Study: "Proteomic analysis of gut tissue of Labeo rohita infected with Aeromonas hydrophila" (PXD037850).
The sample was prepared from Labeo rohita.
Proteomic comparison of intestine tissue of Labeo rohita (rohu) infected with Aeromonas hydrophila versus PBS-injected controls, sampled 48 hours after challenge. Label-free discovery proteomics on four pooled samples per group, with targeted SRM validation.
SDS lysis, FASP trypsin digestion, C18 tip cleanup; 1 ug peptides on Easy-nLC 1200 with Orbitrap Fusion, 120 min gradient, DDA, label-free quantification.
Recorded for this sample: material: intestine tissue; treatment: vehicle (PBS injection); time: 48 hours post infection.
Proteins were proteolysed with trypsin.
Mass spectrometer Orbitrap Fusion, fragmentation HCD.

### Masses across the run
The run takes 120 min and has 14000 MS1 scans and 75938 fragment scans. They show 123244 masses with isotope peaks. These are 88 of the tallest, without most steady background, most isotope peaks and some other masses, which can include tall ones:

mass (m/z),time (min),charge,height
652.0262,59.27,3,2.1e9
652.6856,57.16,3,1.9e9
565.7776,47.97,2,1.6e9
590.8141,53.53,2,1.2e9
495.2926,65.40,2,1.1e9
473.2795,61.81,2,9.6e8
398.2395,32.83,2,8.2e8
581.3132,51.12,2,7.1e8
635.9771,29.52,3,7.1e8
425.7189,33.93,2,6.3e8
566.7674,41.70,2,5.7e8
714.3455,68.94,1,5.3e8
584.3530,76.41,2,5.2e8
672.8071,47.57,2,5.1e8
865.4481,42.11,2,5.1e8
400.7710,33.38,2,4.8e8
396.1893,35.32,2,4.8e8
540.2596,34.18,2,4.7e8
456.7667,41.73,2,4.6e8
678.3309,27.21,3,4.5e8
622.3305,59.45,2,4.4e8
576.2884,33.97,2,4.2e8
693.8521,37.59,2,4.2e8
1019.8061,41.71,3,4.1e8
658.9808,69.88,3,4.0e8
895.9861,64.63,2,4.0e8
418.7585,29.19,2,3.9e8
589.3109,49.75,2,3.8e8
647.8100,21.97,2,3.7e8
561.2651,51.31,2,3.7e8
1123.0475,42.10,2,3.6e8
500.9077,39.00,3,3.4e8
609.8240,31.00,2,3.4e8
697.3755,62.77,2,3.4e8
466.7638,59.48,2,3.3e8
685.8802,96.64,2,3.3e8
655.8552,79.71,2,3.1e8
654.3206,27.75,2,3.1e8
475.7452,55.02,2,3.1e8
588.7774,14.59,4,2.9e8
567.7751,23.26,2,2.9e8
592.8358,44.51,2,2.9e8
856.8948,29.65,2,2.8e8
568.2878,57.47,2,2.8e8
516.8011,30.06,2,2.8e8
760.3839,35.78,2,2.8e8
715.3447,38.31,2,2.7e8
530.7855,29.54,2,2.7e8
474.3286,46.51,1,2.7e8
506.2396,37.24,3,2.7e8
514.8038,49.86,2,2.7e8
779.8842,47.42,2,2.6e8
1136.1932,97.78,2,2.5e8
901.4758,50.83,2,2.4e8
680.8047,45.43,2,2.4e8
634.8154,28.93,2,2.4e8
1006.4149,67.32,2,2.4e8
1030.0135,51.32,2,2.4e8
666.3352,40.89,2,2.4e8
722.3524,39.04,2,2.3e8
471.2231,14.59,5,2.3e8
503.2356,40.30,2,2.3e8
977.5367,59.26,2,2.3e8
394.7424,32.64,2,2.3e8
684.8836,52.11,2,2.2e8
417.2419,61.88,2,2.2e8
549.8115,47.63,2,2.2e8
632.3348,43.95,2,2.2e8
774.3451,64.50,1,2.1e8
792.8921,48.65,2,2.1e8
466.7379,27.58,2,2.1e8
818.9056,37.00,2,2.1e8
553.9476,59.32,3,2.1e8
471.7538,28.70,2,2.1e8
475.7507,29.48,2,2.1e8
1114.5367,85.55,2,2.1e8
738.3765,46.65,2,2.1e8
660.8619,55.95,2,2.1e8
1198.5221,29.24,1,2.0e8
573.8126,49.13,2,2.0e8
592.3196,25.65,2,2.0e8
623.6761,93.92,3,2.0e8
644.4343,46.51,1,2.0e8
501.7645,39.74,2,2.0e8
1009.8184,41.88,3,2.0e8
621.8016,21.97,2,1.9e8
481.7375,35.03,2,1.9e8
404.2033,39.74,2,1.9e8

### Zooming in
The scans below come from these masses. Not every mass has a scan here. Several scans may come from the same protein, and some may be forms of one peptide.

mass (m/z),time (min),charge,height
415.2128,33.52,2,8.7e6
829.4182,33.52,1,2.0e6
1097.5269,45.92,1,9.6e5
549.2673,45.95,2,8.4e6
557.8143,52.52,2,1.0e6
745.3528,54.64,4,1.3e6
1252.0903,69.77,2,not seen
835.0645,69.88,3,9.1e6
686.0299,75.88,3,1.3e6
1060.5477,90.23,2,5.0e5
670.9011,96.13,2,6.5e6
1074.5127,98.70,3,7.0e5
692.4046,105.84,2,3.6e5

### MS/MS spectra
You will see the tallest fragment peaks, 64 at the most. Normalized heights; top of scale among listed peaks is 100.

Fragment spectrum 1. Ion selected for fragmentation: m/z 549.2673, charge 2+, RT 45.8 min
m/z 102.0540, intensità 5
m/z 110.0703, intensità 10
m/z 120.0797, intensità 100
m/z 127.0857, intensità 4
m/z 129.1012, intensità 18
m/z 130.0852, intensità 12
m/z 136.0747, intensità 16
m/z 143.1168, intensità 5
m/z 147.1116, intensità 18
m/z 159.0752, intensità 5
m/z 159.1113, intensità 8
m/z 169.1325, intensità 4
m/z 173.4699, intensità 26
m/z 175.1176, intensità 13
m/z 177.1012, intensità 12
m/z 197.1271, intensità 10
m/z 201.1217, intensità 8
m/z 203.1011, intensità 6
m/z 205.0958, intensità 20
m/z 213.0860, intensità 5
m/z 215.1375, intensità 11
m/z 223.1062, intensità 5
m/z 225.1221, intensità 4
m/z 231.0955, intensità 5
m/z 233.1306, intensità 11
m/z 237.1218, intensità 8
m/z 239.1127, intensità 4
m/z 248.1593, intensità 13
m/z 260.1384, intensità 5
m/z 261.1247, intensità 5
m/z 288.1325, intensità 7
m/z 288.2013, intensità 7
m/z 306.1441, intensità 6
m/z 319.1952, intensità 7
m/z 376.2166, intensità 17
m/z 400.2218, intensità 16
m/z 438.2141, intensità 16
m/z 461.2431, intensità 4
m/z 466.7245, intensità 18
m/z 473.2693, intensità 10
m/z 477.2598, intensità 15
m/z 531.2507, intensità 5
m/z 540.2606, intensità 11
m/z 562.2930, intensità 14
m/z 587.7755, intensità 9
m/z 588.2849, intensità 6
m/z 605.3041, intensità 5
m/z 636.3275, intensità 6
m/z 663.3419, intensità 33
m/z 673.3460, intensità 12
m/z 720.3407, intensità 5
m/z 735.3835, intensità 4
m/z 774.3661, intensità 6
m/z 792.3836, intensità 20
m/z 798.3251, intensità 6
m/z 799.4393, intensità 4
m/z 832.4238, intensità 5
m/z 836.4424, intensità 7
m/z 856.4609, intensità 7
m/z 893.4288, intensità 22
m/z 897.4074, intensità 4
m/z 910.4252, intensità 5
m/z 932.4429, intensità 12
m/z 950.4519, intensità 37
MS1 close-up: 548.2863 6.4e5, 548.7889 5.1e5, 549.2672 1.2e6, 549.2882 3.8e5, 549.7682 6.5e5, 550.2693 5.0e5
Suggested sequence: FGTETWGATK - confident, 99%
Protein: Calreticulin (ROHU_007000, A0A498MMJ7)
What each peak is:
imm. E: 102.05
imm. F: 120.08
y1-H2O: 129.10
y1-NH3: 130.09
y1: 147.11
internal GT: 159.08
a2: 177.10
internal TE-CO: 203.10
b2: 205.10
internal TE-H2O: 213.09
internal TE: 231.10
y2: 248.16
b3-H2O: 288.13
b3: 306.14
y3: 319.20
y4: 376.22
y8-H2O++: 438.21
y9-H2O++: 466.72
precursor-H2O++: 540.26
y5: 562.29
y6: 663.34
y7-H2O: 774.37
y7: 792.38
y8: 893.43
y9-H2O: 932.44
y9: 950.45

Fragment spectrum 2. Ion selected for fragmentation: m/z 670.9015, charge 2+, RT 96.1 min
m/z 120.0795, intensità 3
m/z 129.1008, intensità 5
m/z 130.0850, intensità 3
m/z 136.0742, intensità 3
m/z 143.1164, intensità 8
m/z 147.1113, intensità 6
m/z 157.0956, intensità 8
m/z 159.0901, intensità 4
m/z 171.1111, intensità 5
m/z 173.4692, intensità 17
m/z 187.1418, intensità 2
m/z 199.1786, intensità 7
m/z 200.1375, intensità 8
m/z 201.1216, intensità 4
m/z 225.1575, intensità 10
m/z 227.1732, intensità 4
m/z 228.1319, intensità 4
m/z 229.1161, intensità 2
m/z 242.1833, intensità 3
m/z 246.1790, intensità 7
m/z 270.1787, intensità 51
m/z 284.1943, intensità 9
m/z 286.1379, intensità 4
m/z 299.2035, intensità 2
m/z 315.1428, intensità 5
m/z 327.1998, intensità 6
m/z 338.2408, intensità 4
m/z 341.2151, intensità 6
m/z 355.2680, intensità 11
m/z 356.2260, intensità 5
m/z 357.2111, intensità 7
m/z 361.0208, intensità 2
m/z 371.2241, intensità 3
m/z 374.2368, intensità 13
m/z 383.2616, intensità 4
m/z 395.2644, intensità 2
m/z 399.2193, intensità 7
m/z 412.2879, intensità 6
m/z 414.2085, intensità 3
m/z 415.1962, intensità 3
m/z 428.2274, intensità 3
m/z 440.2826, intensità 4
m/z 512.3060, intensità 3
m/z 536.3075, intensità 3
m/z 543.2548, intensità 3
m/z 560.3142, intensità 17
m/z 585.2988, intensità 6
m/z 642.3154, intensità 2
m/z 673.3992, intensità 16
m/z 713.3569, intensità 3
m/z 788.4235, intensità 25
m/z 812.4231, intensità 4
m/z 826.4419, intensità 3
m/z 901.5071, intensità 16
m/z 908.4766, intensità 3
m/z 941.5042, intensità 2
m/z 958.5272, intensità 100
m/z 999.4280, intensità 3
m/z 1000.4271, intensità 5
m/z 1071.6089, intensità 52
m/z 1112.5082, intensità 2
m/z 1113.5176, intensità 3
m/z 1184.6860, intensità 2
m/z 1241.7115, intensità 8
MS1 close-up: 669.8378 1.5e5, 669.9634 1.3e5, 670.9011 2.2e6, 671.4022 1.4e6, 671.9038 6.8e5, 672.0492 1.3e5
Suggested sequence: VGILGLDLWQVK - confident, 99%
Protein: Calreticulin (ROHU_007000, A0A498MMJ7)
What each peak is:
a2: 129.10
y1-NH3: 130.09
internal GI-CO: 143.12
y1: 147.11
b2: 157.10
imm. W: 159.09
internal GI: 171.11
internal IL-CO: 199.18
internal QV-CO: 200.14
internal LD-CO: 201.12
internal IL: 227.17
internal QV: 228.13
internal LD: 229.12
a3: 242.18
y2: 246.18
b3: 270.18
internal GIL: 284.19
internal GLD: 286.14
internal WQ: 315.14
internal GILG: 341.22
a4: 355.27
y3-H2O: 356.23
y3-NH3: 357.21
y3: 374.24
b4: 383.26
internal LGLD: 399.22
a5: 412.29
internal WQV: 414.21
internal DLW: 415.20
internal LWQ: 428.23
b5: 440.28
y9++: 536.31
internal DLWQ: 543.25
y4: 560.31
y5: 673.40
y6: 788.42
y7: 901.51
y8-NH3: 941.50
y8: 958.53
y9: 1071.61
y10: 1184.69
y11: 1241.71

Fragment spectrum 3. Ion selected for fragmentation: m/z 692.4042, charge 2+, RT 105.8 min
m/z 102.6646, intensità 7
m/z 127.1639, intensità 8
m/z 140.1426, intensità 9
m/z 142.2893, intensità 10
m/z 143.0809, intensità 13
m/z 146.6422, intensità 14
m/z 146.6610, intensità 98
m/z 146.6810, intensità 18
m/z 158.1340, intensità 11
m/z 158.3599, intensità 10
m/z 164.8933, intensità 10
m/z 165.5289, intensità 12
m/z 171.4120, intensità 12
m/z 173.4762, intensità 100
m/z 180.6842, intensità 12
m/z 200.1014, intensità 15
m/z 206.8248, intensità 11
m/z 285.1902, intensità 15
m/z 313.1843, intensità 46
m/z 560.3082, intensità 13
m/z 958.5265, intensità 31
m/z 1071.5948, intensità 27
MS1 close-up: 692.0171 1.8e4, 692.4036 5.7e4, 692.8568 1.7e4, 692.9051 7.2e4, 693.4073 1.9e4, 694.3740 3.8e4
Suggested sequence: [+43.0058]-VGILGLDLWQVK - possible, 40%
Protein: Calreticulin (ROHU_007000, A0A498MMJ7), if the peptide is right
What each peak is:
b1: 143.08
b2: 200.10
a3: 285.19
b3: 313.18
y4: 560.31
y8: 958.53

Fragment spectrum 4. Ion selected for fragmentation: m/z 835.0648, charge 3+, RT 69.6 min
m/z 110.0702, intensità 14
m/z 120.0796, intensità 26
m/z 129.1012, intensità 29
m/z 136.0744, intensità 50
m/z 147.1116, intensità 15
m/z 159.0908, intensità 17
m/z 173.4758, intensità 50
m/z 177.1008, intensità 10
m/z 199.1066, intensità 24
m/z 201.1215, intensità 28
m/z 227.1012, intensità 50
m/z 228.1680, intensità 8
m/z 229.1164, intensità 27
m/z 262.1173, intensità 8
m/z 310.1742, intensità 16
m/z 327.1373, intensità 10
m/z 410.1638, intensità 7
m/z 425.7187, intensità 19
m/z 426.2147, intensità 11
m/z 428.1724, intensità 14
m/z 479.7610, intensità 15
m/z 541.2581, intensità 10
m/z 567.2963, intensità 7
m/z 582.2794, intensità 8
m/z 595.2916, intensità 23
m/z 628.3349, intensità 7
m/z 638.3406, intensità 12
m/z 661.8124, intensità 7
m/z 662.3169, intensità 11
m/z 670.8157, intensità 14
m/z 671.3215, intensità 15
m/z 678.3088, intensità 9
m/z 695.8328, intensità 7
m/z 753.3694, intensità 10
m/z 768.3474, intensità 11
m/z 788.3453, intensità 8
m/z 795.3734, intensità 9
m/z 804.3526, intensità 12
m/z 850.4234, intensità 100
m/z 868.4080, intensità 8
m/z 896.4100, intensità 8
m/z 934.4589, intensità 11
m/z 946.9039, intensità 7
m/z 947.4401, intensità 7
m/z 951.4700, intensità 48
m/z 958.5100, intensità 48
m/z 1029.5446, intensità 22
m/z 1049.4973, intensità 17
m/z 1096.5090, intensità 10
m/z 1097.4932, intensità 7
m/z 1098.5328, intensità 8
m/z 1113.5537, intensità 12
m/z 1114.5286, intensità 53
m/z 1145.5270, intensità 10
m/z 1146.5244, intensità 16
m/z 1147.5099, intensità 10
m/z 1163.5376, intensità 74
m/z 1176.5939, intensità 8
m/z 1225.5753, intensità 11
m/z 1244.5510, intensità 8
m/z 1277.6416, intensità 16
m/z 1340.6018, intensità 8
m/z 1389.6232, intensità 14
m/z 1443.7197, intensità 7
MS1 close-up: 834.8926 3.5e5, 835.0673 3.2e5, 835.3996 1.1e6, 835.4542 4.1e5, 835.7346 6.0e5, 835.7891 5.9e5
Suggested sequence: GTWIHPEIDNPEYTPDNTIYK - confident, 99%
Protein: Calreticulin (ROHU_007000, A0A498MMJ7)
What each peak is:
imm. H: 110.07
y1-H2O: 129.10
imm. Y: 136.07
y1: 147.11
imm. W: 159.09
internal TP: 199.11
internal ID-CO: 201.12
internal PE: 227.10
internal ID: 229.12
y2: 310.17
b3-H2O: 327.14
y7++: 425.72
internal TPDN: 428.17
internal PDNTI: 541.26
a5: 567.30
b10++: 582.28
b5: 595.29
y5: 638.34
y11-H2O++: 661.81
y11-H2O++ isotope: 662.32
y11++: 670.82
y11++ isotope: 671.32
y6: 753.37
b13-NH3++: 768.35
y7: 850.42
y8-NH3: 934.46
y8: 951.47
b9: 1049.50
y9-H2O: 1096.51
b19++: 1097.49
y9: 1114.53
b10-H2O: 1145.53
b10-NH3: 1146.52
b10: 1163.54
y10-H2O: 1225.58
b12: 1389.62

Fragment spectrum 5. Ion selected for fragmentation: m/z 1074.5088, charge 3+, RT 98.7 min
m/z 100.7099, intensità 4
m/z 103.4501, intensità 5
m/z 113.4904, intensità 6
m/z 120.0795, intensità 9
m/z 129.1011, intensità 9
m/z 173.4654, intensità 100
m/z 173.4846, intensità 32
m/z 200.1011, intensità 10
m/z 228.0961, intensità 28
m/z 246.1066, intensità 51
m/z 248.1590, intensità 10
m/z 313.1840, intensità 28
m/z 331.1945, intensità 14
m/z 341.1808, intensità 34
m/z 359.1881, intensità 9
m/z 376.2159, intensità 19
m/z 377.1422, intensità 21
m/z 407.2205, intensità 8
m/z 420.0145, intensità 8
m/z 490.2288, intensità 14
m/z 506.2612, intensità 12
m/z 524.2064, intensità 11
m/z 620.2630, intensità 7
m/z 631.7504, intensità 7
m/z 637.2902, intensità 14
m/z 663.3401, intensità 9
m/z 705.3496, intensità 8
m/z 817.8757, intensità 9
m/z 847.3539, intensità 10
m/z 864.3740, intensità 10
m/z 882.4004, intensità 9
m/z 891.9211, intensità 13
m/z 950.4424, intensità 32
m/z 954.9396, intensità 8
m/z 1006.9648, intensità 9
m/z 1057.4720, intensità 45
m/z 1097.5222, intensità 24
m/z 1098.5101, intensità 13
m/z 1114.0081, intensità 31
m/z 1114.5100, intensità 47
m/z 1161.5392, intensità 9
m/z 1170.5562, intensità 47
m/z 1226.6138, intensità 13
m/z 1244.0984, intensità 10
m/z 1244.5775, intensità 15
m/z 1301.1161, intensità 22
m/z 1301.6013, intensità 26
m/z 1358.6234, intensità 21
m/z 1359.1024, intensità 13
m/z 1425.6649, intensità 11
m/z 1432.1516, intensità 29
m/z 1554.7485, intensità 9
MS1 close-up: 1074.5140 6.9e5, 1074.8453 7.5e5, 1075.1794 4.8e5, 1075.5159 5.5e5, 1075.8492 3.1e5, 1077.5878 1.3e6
Against scan 1, the neutral mass is about 2123.98 Da heavier. Shared peaks include that scan's y2, y4, y6 and y9.
Suggested sequence: SGTIFDNFLITDDVEEAEKFGTETWGATK - confident, 99%
Protein: Calreticulin (ROHU_007000, A0A498MMJ7)
What each peak is:
imm. F: 120.08
y1-H2O: 129.10
b3-H2O: 228.10
b3: 246.11
y2: 248.16
a4: 331.19
b4-H2O: 341.18
b4: 359.19
y4: 376.22
internal FDN: 377.14
internal IFDN: 490.23
b5: 506.26
internal FDNF: 524.21
y6: 663.34
b8-H2O: 864.37
b8: 882.40
y16++: 891.92
y9: 950.44
y18++: 1006.96
y19++: 1057.47
y10: 1097.52
y20++: 1114.01
y20++ isotope: 1114.51
y21-H2O++: 1161.54
y21++: 1170.56
y22++: 1244.10
y23++: 1301.12
y24++: 1358.62
y13: 1425.66
y25++: 1432.15
y14: 1554.75

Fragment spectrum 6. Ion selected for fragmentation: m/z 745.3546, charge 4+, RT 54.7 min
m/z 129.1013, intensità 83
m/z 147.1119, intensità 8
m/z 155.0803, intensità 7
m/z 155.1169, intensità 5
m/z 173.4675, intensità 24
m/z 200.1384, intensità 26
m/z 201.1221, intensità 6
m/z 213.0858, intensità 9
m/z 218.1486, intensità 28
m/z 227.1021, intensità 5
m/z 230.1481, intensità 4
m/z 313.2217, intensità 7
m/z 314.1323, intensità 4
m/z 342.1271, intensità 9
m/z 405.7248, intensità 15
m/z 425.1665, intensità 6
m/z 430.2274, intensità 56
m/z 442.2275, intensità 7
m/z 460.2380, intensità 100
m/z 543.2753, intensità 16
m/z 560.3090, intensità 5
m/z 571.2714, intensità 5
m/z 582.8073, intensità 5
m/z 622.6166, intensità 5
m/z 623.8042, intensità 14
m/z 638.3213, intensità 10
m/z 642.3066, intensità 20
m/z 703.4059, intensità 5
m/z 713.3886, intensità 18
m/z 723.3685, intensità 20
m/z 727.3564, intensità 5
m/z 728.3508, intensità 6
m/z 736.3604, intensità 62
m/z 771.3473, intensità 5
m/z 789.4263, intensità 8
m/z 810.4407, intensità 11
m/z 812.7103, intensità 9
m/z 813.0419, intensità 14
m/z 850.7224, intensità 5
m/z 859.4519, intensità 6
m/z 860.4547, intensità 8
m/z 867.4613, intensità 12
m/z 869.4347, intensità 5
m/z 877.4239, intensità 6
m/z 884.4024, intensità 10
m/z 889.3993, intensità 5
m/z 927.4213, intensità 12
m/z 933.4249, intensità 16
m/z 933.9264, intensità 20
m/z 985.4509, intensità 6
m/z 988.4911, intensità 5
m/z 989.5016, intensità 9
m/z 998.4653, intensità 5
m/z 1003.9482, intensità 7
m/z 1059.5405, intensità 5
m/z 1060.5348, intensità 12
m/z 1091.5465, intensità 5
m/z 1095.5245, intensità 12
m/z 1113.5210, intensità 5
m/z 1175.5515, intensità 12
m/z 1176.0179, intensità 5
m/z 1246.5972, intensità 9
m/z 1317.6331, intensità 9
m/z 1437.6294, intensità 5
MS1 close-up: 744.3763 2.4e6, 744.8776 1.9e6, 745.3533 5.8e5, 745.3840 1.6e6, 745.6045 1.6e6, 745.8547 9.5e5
Suggested sequence: AKIDDPEDTKPEDWDKPENIPDPDAK - confident, 99%
Protein: Calreticulin (ROHU_007000, A0A498MMJ7)
What each peak is:
y1-H2O: 129.10
y1: 147.11
b2: 200.14
y2-NH3: 201.12
y2: 218.15
b3: 313.22
internal DPE: 342.13
internal PDPD: 425.17
y4: 430.23
internal DTKP: 442.23
b5: 543.28
internal PEDTK: 571.27
y16+++: 622.62
y6: 642.31
y21+++: 812.71
y21+++ isotope: 813.04
y8: 869.43
b8: 884.40
y23+++: 889.40
y16++: 933.42
b16-NH3++: 933.93
b9: 985.45
y9: 998.47
y10: 1095.52
b13-NH3: 1437.63

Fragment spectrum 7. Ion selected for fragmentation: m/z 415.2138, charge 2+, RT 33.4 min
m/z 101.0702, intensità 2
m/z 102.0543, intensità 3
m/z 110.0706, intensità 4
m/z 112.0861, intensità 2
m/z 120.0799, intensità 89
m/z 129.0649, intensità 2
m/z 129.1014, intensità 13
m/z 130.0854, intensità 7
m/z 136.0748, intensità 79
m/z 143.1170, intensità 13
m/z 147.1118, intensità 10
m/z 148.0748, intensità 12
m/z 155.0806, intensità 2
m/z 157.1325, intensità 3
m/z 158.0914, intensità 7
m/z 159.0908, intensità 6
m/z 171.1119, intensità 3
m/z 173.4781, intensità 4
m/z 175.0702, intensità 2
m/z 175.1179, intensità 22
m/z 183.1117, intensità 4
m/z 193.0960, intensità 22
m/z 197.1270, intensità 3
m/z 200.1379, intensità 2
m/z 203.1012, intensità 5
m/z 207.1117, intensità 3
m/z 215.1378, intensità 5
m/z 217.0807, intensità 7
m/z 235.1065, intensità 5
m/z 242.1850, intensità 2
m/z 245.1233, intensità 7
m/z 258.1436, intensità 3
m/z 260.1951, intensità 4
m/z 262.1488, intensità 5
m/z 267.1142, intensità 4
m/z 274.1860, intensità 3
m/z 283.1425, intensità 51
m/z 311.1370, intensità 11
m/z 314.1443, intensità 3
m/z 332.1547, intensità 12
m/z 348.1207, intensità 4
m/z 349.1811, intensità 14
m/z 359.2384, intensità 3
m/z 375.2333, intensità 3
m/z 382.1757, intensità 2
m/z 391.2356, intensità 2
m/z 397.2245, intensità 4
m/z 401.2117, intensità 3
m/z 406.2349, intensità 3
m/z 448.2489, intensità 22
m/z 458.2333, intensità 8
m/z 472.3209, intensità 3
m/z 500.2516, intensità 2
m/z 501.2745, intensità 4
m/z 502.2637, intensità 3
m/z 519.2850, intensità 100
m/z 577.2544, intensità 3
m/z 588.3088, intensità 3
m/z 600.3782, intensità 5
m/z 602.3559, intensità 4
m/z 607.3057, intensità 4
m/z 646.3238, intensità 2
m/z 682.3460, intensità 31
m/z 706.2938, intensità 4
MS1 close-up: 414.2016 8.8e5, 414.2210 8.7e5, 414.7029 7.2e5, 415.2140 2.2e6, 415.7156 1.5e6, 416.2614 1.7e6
Suggested sequence: FYAVSSR - confident, 99%
Protein: Calreticulin (ROHU_007000, A0A498MMJ7)
What each peak is:
imm. R-NH3: 112.09
imm. F: 120.08
imm. Y: 136.07
internal AV-CO: 143.12
y1-NH3: 158.09
internal AV: 171.11
internal SS: 175.07
y1: 175.12
internal YA-CO: 207.11
internal YA: 235.11
y2-NH3: 245.12
internal AVS: 258.14
y2: 262.15
a2: 283.14
b2: 311.14
y3-NH3: 332.15
y3: 349.18
b3: 382.18
y4: 448.25
y5-H2O: 501.27
y5-NH3: 502.26
y5: 519.29
y6: 682.35

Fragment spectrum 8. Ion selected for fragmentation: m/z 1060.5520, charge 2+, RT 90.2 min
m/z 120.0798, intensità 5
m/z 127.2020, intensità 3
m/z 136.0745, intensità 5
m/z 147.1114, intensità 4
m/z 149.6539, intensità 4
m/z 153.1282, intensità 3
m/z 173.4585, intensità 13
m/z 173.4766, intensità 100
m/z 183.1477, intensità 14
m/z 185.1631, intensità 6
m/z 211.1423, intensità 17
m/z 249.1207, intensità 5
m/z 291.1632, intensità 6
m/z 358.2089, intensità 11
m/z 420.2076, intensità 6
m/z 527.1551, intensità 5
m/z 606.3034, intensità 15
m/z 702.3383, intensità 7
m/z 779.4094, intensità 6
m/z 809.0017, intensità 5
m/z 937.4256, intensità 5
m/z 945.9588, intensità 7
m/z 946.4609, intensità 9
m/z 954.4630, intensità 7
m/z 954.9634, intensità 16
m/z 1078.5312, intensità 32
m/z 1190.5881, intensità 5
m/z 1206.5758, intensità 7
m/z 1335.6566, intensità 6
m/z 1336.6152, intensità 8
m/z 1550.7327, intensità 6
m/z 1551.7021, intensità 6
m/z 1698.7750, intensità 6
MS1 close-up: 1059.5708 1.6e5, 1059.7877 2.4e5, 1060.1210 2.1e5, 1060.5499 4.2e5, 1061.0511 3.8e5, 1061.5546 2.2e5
Suggested sequence: VLPLFTNEQPFEVSVEGSK - probable, 90%
Protein: Epithelial cell adhesion molecule-like protein (ROHU_021908, A0A498MSX6)
What each peak is:
imm. F: 120.08
y1: 147.11
a2: 185.16
y3: 291.16
internal PLF: 358.21
y4: 420.21
y6: 606.30
internal PLFTNE: 702.34
y17-NH3++: 945.96
y17-NH3++ isotope: 946.46
y17++: 954.46
y10: 1078.53

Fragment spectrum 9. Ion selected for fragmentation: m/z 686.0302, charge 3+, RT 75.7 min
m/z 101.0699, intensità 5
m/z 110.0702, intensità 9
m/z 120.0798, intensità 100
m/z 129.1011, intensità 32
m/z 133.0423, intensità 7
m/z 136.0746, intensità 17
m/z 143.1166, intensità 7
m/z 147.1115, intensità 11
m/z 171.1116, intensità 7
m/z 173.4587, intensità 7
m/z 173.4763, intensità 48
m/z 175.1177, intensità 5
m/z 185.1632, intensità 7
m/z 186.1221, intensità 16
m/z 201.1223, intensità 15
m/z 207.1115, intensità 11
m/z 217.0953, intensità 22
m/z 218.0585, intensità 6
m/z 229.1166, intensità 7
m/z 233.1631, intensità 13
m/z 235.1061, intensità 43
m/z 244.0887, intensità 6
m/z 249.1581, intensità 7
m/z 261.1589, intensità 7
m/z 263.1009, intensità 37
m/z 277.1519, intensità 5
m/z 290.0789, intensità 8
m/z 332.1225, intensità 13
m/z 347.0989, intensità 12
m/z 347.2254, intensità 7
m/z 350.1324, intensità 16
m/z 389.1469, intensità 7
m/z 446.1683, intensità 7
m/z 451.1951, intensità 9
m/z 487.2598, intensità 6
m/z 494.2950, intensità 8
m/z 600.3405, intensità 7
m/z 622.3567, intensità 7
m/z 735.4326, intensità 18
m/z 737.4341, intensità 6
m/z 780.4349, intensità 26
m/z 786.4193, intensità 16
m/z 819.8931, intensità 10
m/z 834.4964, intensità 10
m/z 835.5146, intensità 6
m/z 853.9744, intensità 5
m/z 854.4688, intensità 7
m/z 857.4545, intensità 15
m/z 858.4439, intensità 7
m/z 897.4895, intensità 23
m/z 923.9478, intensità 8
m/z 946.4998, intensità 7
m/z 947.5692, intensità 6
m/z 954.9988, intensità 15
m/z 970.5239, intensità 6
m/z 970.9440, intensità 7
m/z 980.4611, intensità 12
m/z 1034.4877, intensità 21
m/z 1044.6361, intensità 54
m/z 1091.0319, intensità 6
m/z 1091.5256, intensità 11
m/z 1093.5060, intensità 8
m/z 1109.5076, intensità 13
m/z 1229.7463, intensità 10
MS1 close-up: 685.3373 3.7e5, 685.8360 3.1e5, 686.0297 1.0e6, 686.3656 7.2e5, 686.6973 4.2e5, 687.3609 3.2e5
Suggested sequence: FDSFSNEGKPLVIQFTVK - confident, 99%
Protein: Calreticulin (ROHU_007000, A0A498MMJ7)
What each peak is:
imm. Q: 101.07
imm. F: 120.08
y1-H2O: 129.10
y1: 147.11
internal GK: 186.12
internal TV: 201.12
a2: 235.11
internal NE: 244.09
b2: 263.10
b3-H2O: 332.12
y3: 347.23
b3: 350.13
y4: 494.30
y5: 622.36
y6: 735.43
y14++: 780.43
y7: 834.50
y15++: 853.97
y15++ isotope: 854.47
y16++: 897.49
y17++: 955.00
y9: 1044.64
y11: 1229.75

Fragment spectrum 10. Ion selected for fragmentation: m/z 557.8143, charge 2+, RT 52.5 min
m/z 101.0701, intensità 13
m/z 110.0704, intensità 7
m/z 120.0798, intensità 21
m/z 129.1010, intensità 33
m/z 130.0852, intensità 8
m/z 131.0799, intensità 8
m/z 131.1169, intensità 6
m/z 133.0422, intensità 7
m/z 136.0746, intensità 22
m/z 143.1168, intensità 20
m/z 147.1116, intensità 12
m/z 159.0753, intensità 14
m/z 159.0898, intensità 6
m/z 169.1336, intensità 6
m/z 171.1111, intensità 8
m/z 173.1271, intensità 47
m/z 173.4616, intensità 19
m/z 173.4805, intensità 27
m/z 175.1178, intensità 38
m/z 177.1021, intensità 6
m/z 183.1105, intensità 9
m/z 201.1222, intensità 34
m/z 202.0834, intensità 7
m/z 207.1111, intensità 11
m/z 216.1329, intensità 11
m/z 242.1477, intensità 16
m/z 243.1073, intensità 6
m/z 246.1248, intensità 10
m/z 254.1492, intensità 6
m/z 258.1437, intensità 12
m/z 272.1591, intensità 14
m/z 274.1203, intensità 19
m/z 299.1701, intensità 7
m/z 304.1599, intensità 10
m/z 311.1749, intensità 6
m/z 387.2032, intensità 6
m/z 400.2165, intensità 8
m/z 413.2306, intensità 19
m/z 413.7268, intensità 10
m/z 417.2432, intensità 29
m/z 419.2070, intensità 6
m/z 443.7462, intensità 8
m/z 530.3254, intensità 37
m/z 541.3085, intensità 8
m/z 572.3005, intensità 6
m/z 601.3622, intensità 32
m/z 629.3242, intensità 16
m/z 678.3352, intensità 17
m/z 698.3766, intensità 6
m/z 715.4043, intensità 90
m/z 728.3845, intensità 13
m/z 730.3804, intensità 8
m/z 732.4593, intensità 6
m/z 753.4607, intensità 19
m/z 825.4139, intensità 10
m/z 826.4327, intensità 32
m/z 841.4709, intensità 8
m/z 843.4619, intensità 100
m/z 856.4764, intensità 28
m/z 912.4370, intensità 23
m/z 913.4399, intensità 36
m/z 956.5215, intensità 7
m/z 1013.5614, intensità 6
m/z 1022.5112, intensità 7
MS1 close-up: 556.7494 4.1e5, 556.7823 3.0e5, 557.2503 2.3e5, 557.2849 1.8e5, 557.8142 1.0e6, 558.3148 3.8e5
Suggested sequence: TGIQNALLER - confident, 99%
Protein: Epithelial cell adhesion molecule-like protein (ROHU_021908, A0A498MSX6)
What each peak is:
imm. Q: 101.07
a2: 131.08
internal GI-CO: 143.12
b2: 159.08
internal GI: 171.11
y1: 175.12
internal IQ: 242.15
internal QN: 243.11
b3-H2O: 254.15
b3: 272.16
internal GIQ: 299.17
y2: 304.16
b4: 400.22
y7-H2O++: 413.23
y3: 417.24
y4: 530.33
y5: 601.36
b7: 698.38
y6: 715.40
y7-NH3: 826.43
y7: 843.46
y9: 1013.56

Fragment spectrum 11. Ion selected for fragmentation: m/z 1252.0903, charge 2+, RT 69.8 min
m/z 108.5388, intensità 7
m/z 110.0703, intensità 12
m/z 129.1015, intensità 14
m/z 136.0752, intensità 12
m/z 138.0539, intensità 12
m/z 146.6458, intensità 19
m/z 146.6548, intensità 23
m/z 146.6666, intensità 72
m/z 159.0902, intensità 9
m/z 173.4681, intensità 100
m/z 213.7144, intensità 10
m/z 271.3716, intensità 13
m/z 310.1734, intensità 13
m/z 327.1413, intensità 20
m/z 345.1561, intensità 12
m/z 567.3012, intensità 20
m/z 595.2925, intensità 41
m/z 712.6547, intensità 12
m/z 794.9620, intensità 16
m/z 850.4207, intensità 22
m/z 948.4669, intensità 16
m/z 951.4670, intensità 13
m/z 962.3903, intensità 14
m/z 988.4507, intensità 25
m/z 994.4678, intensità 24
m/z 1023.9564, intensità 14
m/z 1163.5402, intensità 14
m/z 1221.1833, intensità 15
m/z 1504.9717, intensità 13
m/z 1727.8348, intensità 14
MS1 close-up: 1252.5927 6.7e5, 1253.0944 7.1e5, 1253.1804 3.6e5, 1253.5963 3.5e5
The same neutral mass as scan 4, at another charge and at about the same time. Shared peaks include that scan's b5, b10, y2, y7 and y8.
Suggested sequence: GTWIHPEIDNPEYTPDNTIYK - probable, 90%
Protein: Calreticulin (ROHU_007000, A0A498MMJ7)
What each peak is:
imm. H: 110.07
y1-H2O: 129.10
imm. Y: 136.08
imm. W: 159.09
y2: 310.17
b3-H2O: 327.14
b3: 345.16
a5: 567.30
b5: 595.29
y7: 850.42
y8: 951.47
b10: 1163.54

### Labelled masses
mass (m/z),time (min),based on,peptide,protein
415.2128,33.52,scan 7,FYAVSSR,Calreticulin (A0A498MMJ7)
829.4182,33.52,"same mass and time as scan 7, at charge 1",FYAVSSR,Calreticulin (A0A498MMJ7)
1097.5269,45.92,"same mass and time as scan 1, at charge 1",FGTETWGATK,Calreticulin (A0A498MMJ7)
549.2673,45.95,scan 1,FGTETWGATK,Calreticulin (A0A498MMJ7)
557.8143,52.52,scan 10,TGIQNALLER,Epithelial cell adhesion molecule-like protein (A0A498MSX6)
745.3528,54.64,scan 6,AKIDDPEDTKPEDWDKPENIPDPDAK,Calreticulin (A0A498MMJ7)
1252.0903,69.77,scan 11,GTWIHPEIDNPEYTPDNTIYK,Calreticulin (A0A498MMJ7)
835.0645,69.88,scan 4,GTWIHPEIDNPEYTPDNTIYK,Calreticulin (A0A498MMJ7)
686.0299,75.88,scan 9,FDSFSNEGKPLVIQFTVK,Calreticulin (A0A498MMJ7)
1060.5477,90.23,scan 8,VLPLFTNEQPFEVSVEGSK,Epithelial cell adhesion molecule-like protein (A0A498MSX6)
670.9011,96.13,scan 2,VGILGLDLWQVK,Calreticulin (A0A498MMJ7)
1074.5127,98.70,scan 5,SGTIFDNFLITDDVEEAEKFGTETWGATK,Calreticulin (A0A498MMJ7)
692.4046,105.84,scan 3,[+43.0058]-VGILGLDLWQVK (only a guess),"Calreticulin (A0A498MMJ7), if the peptide is right"

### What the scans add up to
- Scans 1, 2, 4, 5, 6, 7, 9 and 11: 7 peptides of Calreticulin (ROHU_007000, A0A498MMJ7). These scans cover residues 74-98, 223-248, 287-307 and 311-351 of its 752 residues. Scan 3 may belong here too.
- Scans 8 and 10: 2 peptides of Epithelial cell adhesion molecule-like protein (ROHU_021908, A0A498MSX6). These scans cover residues 426-435 and 483-501 of its 569 residues.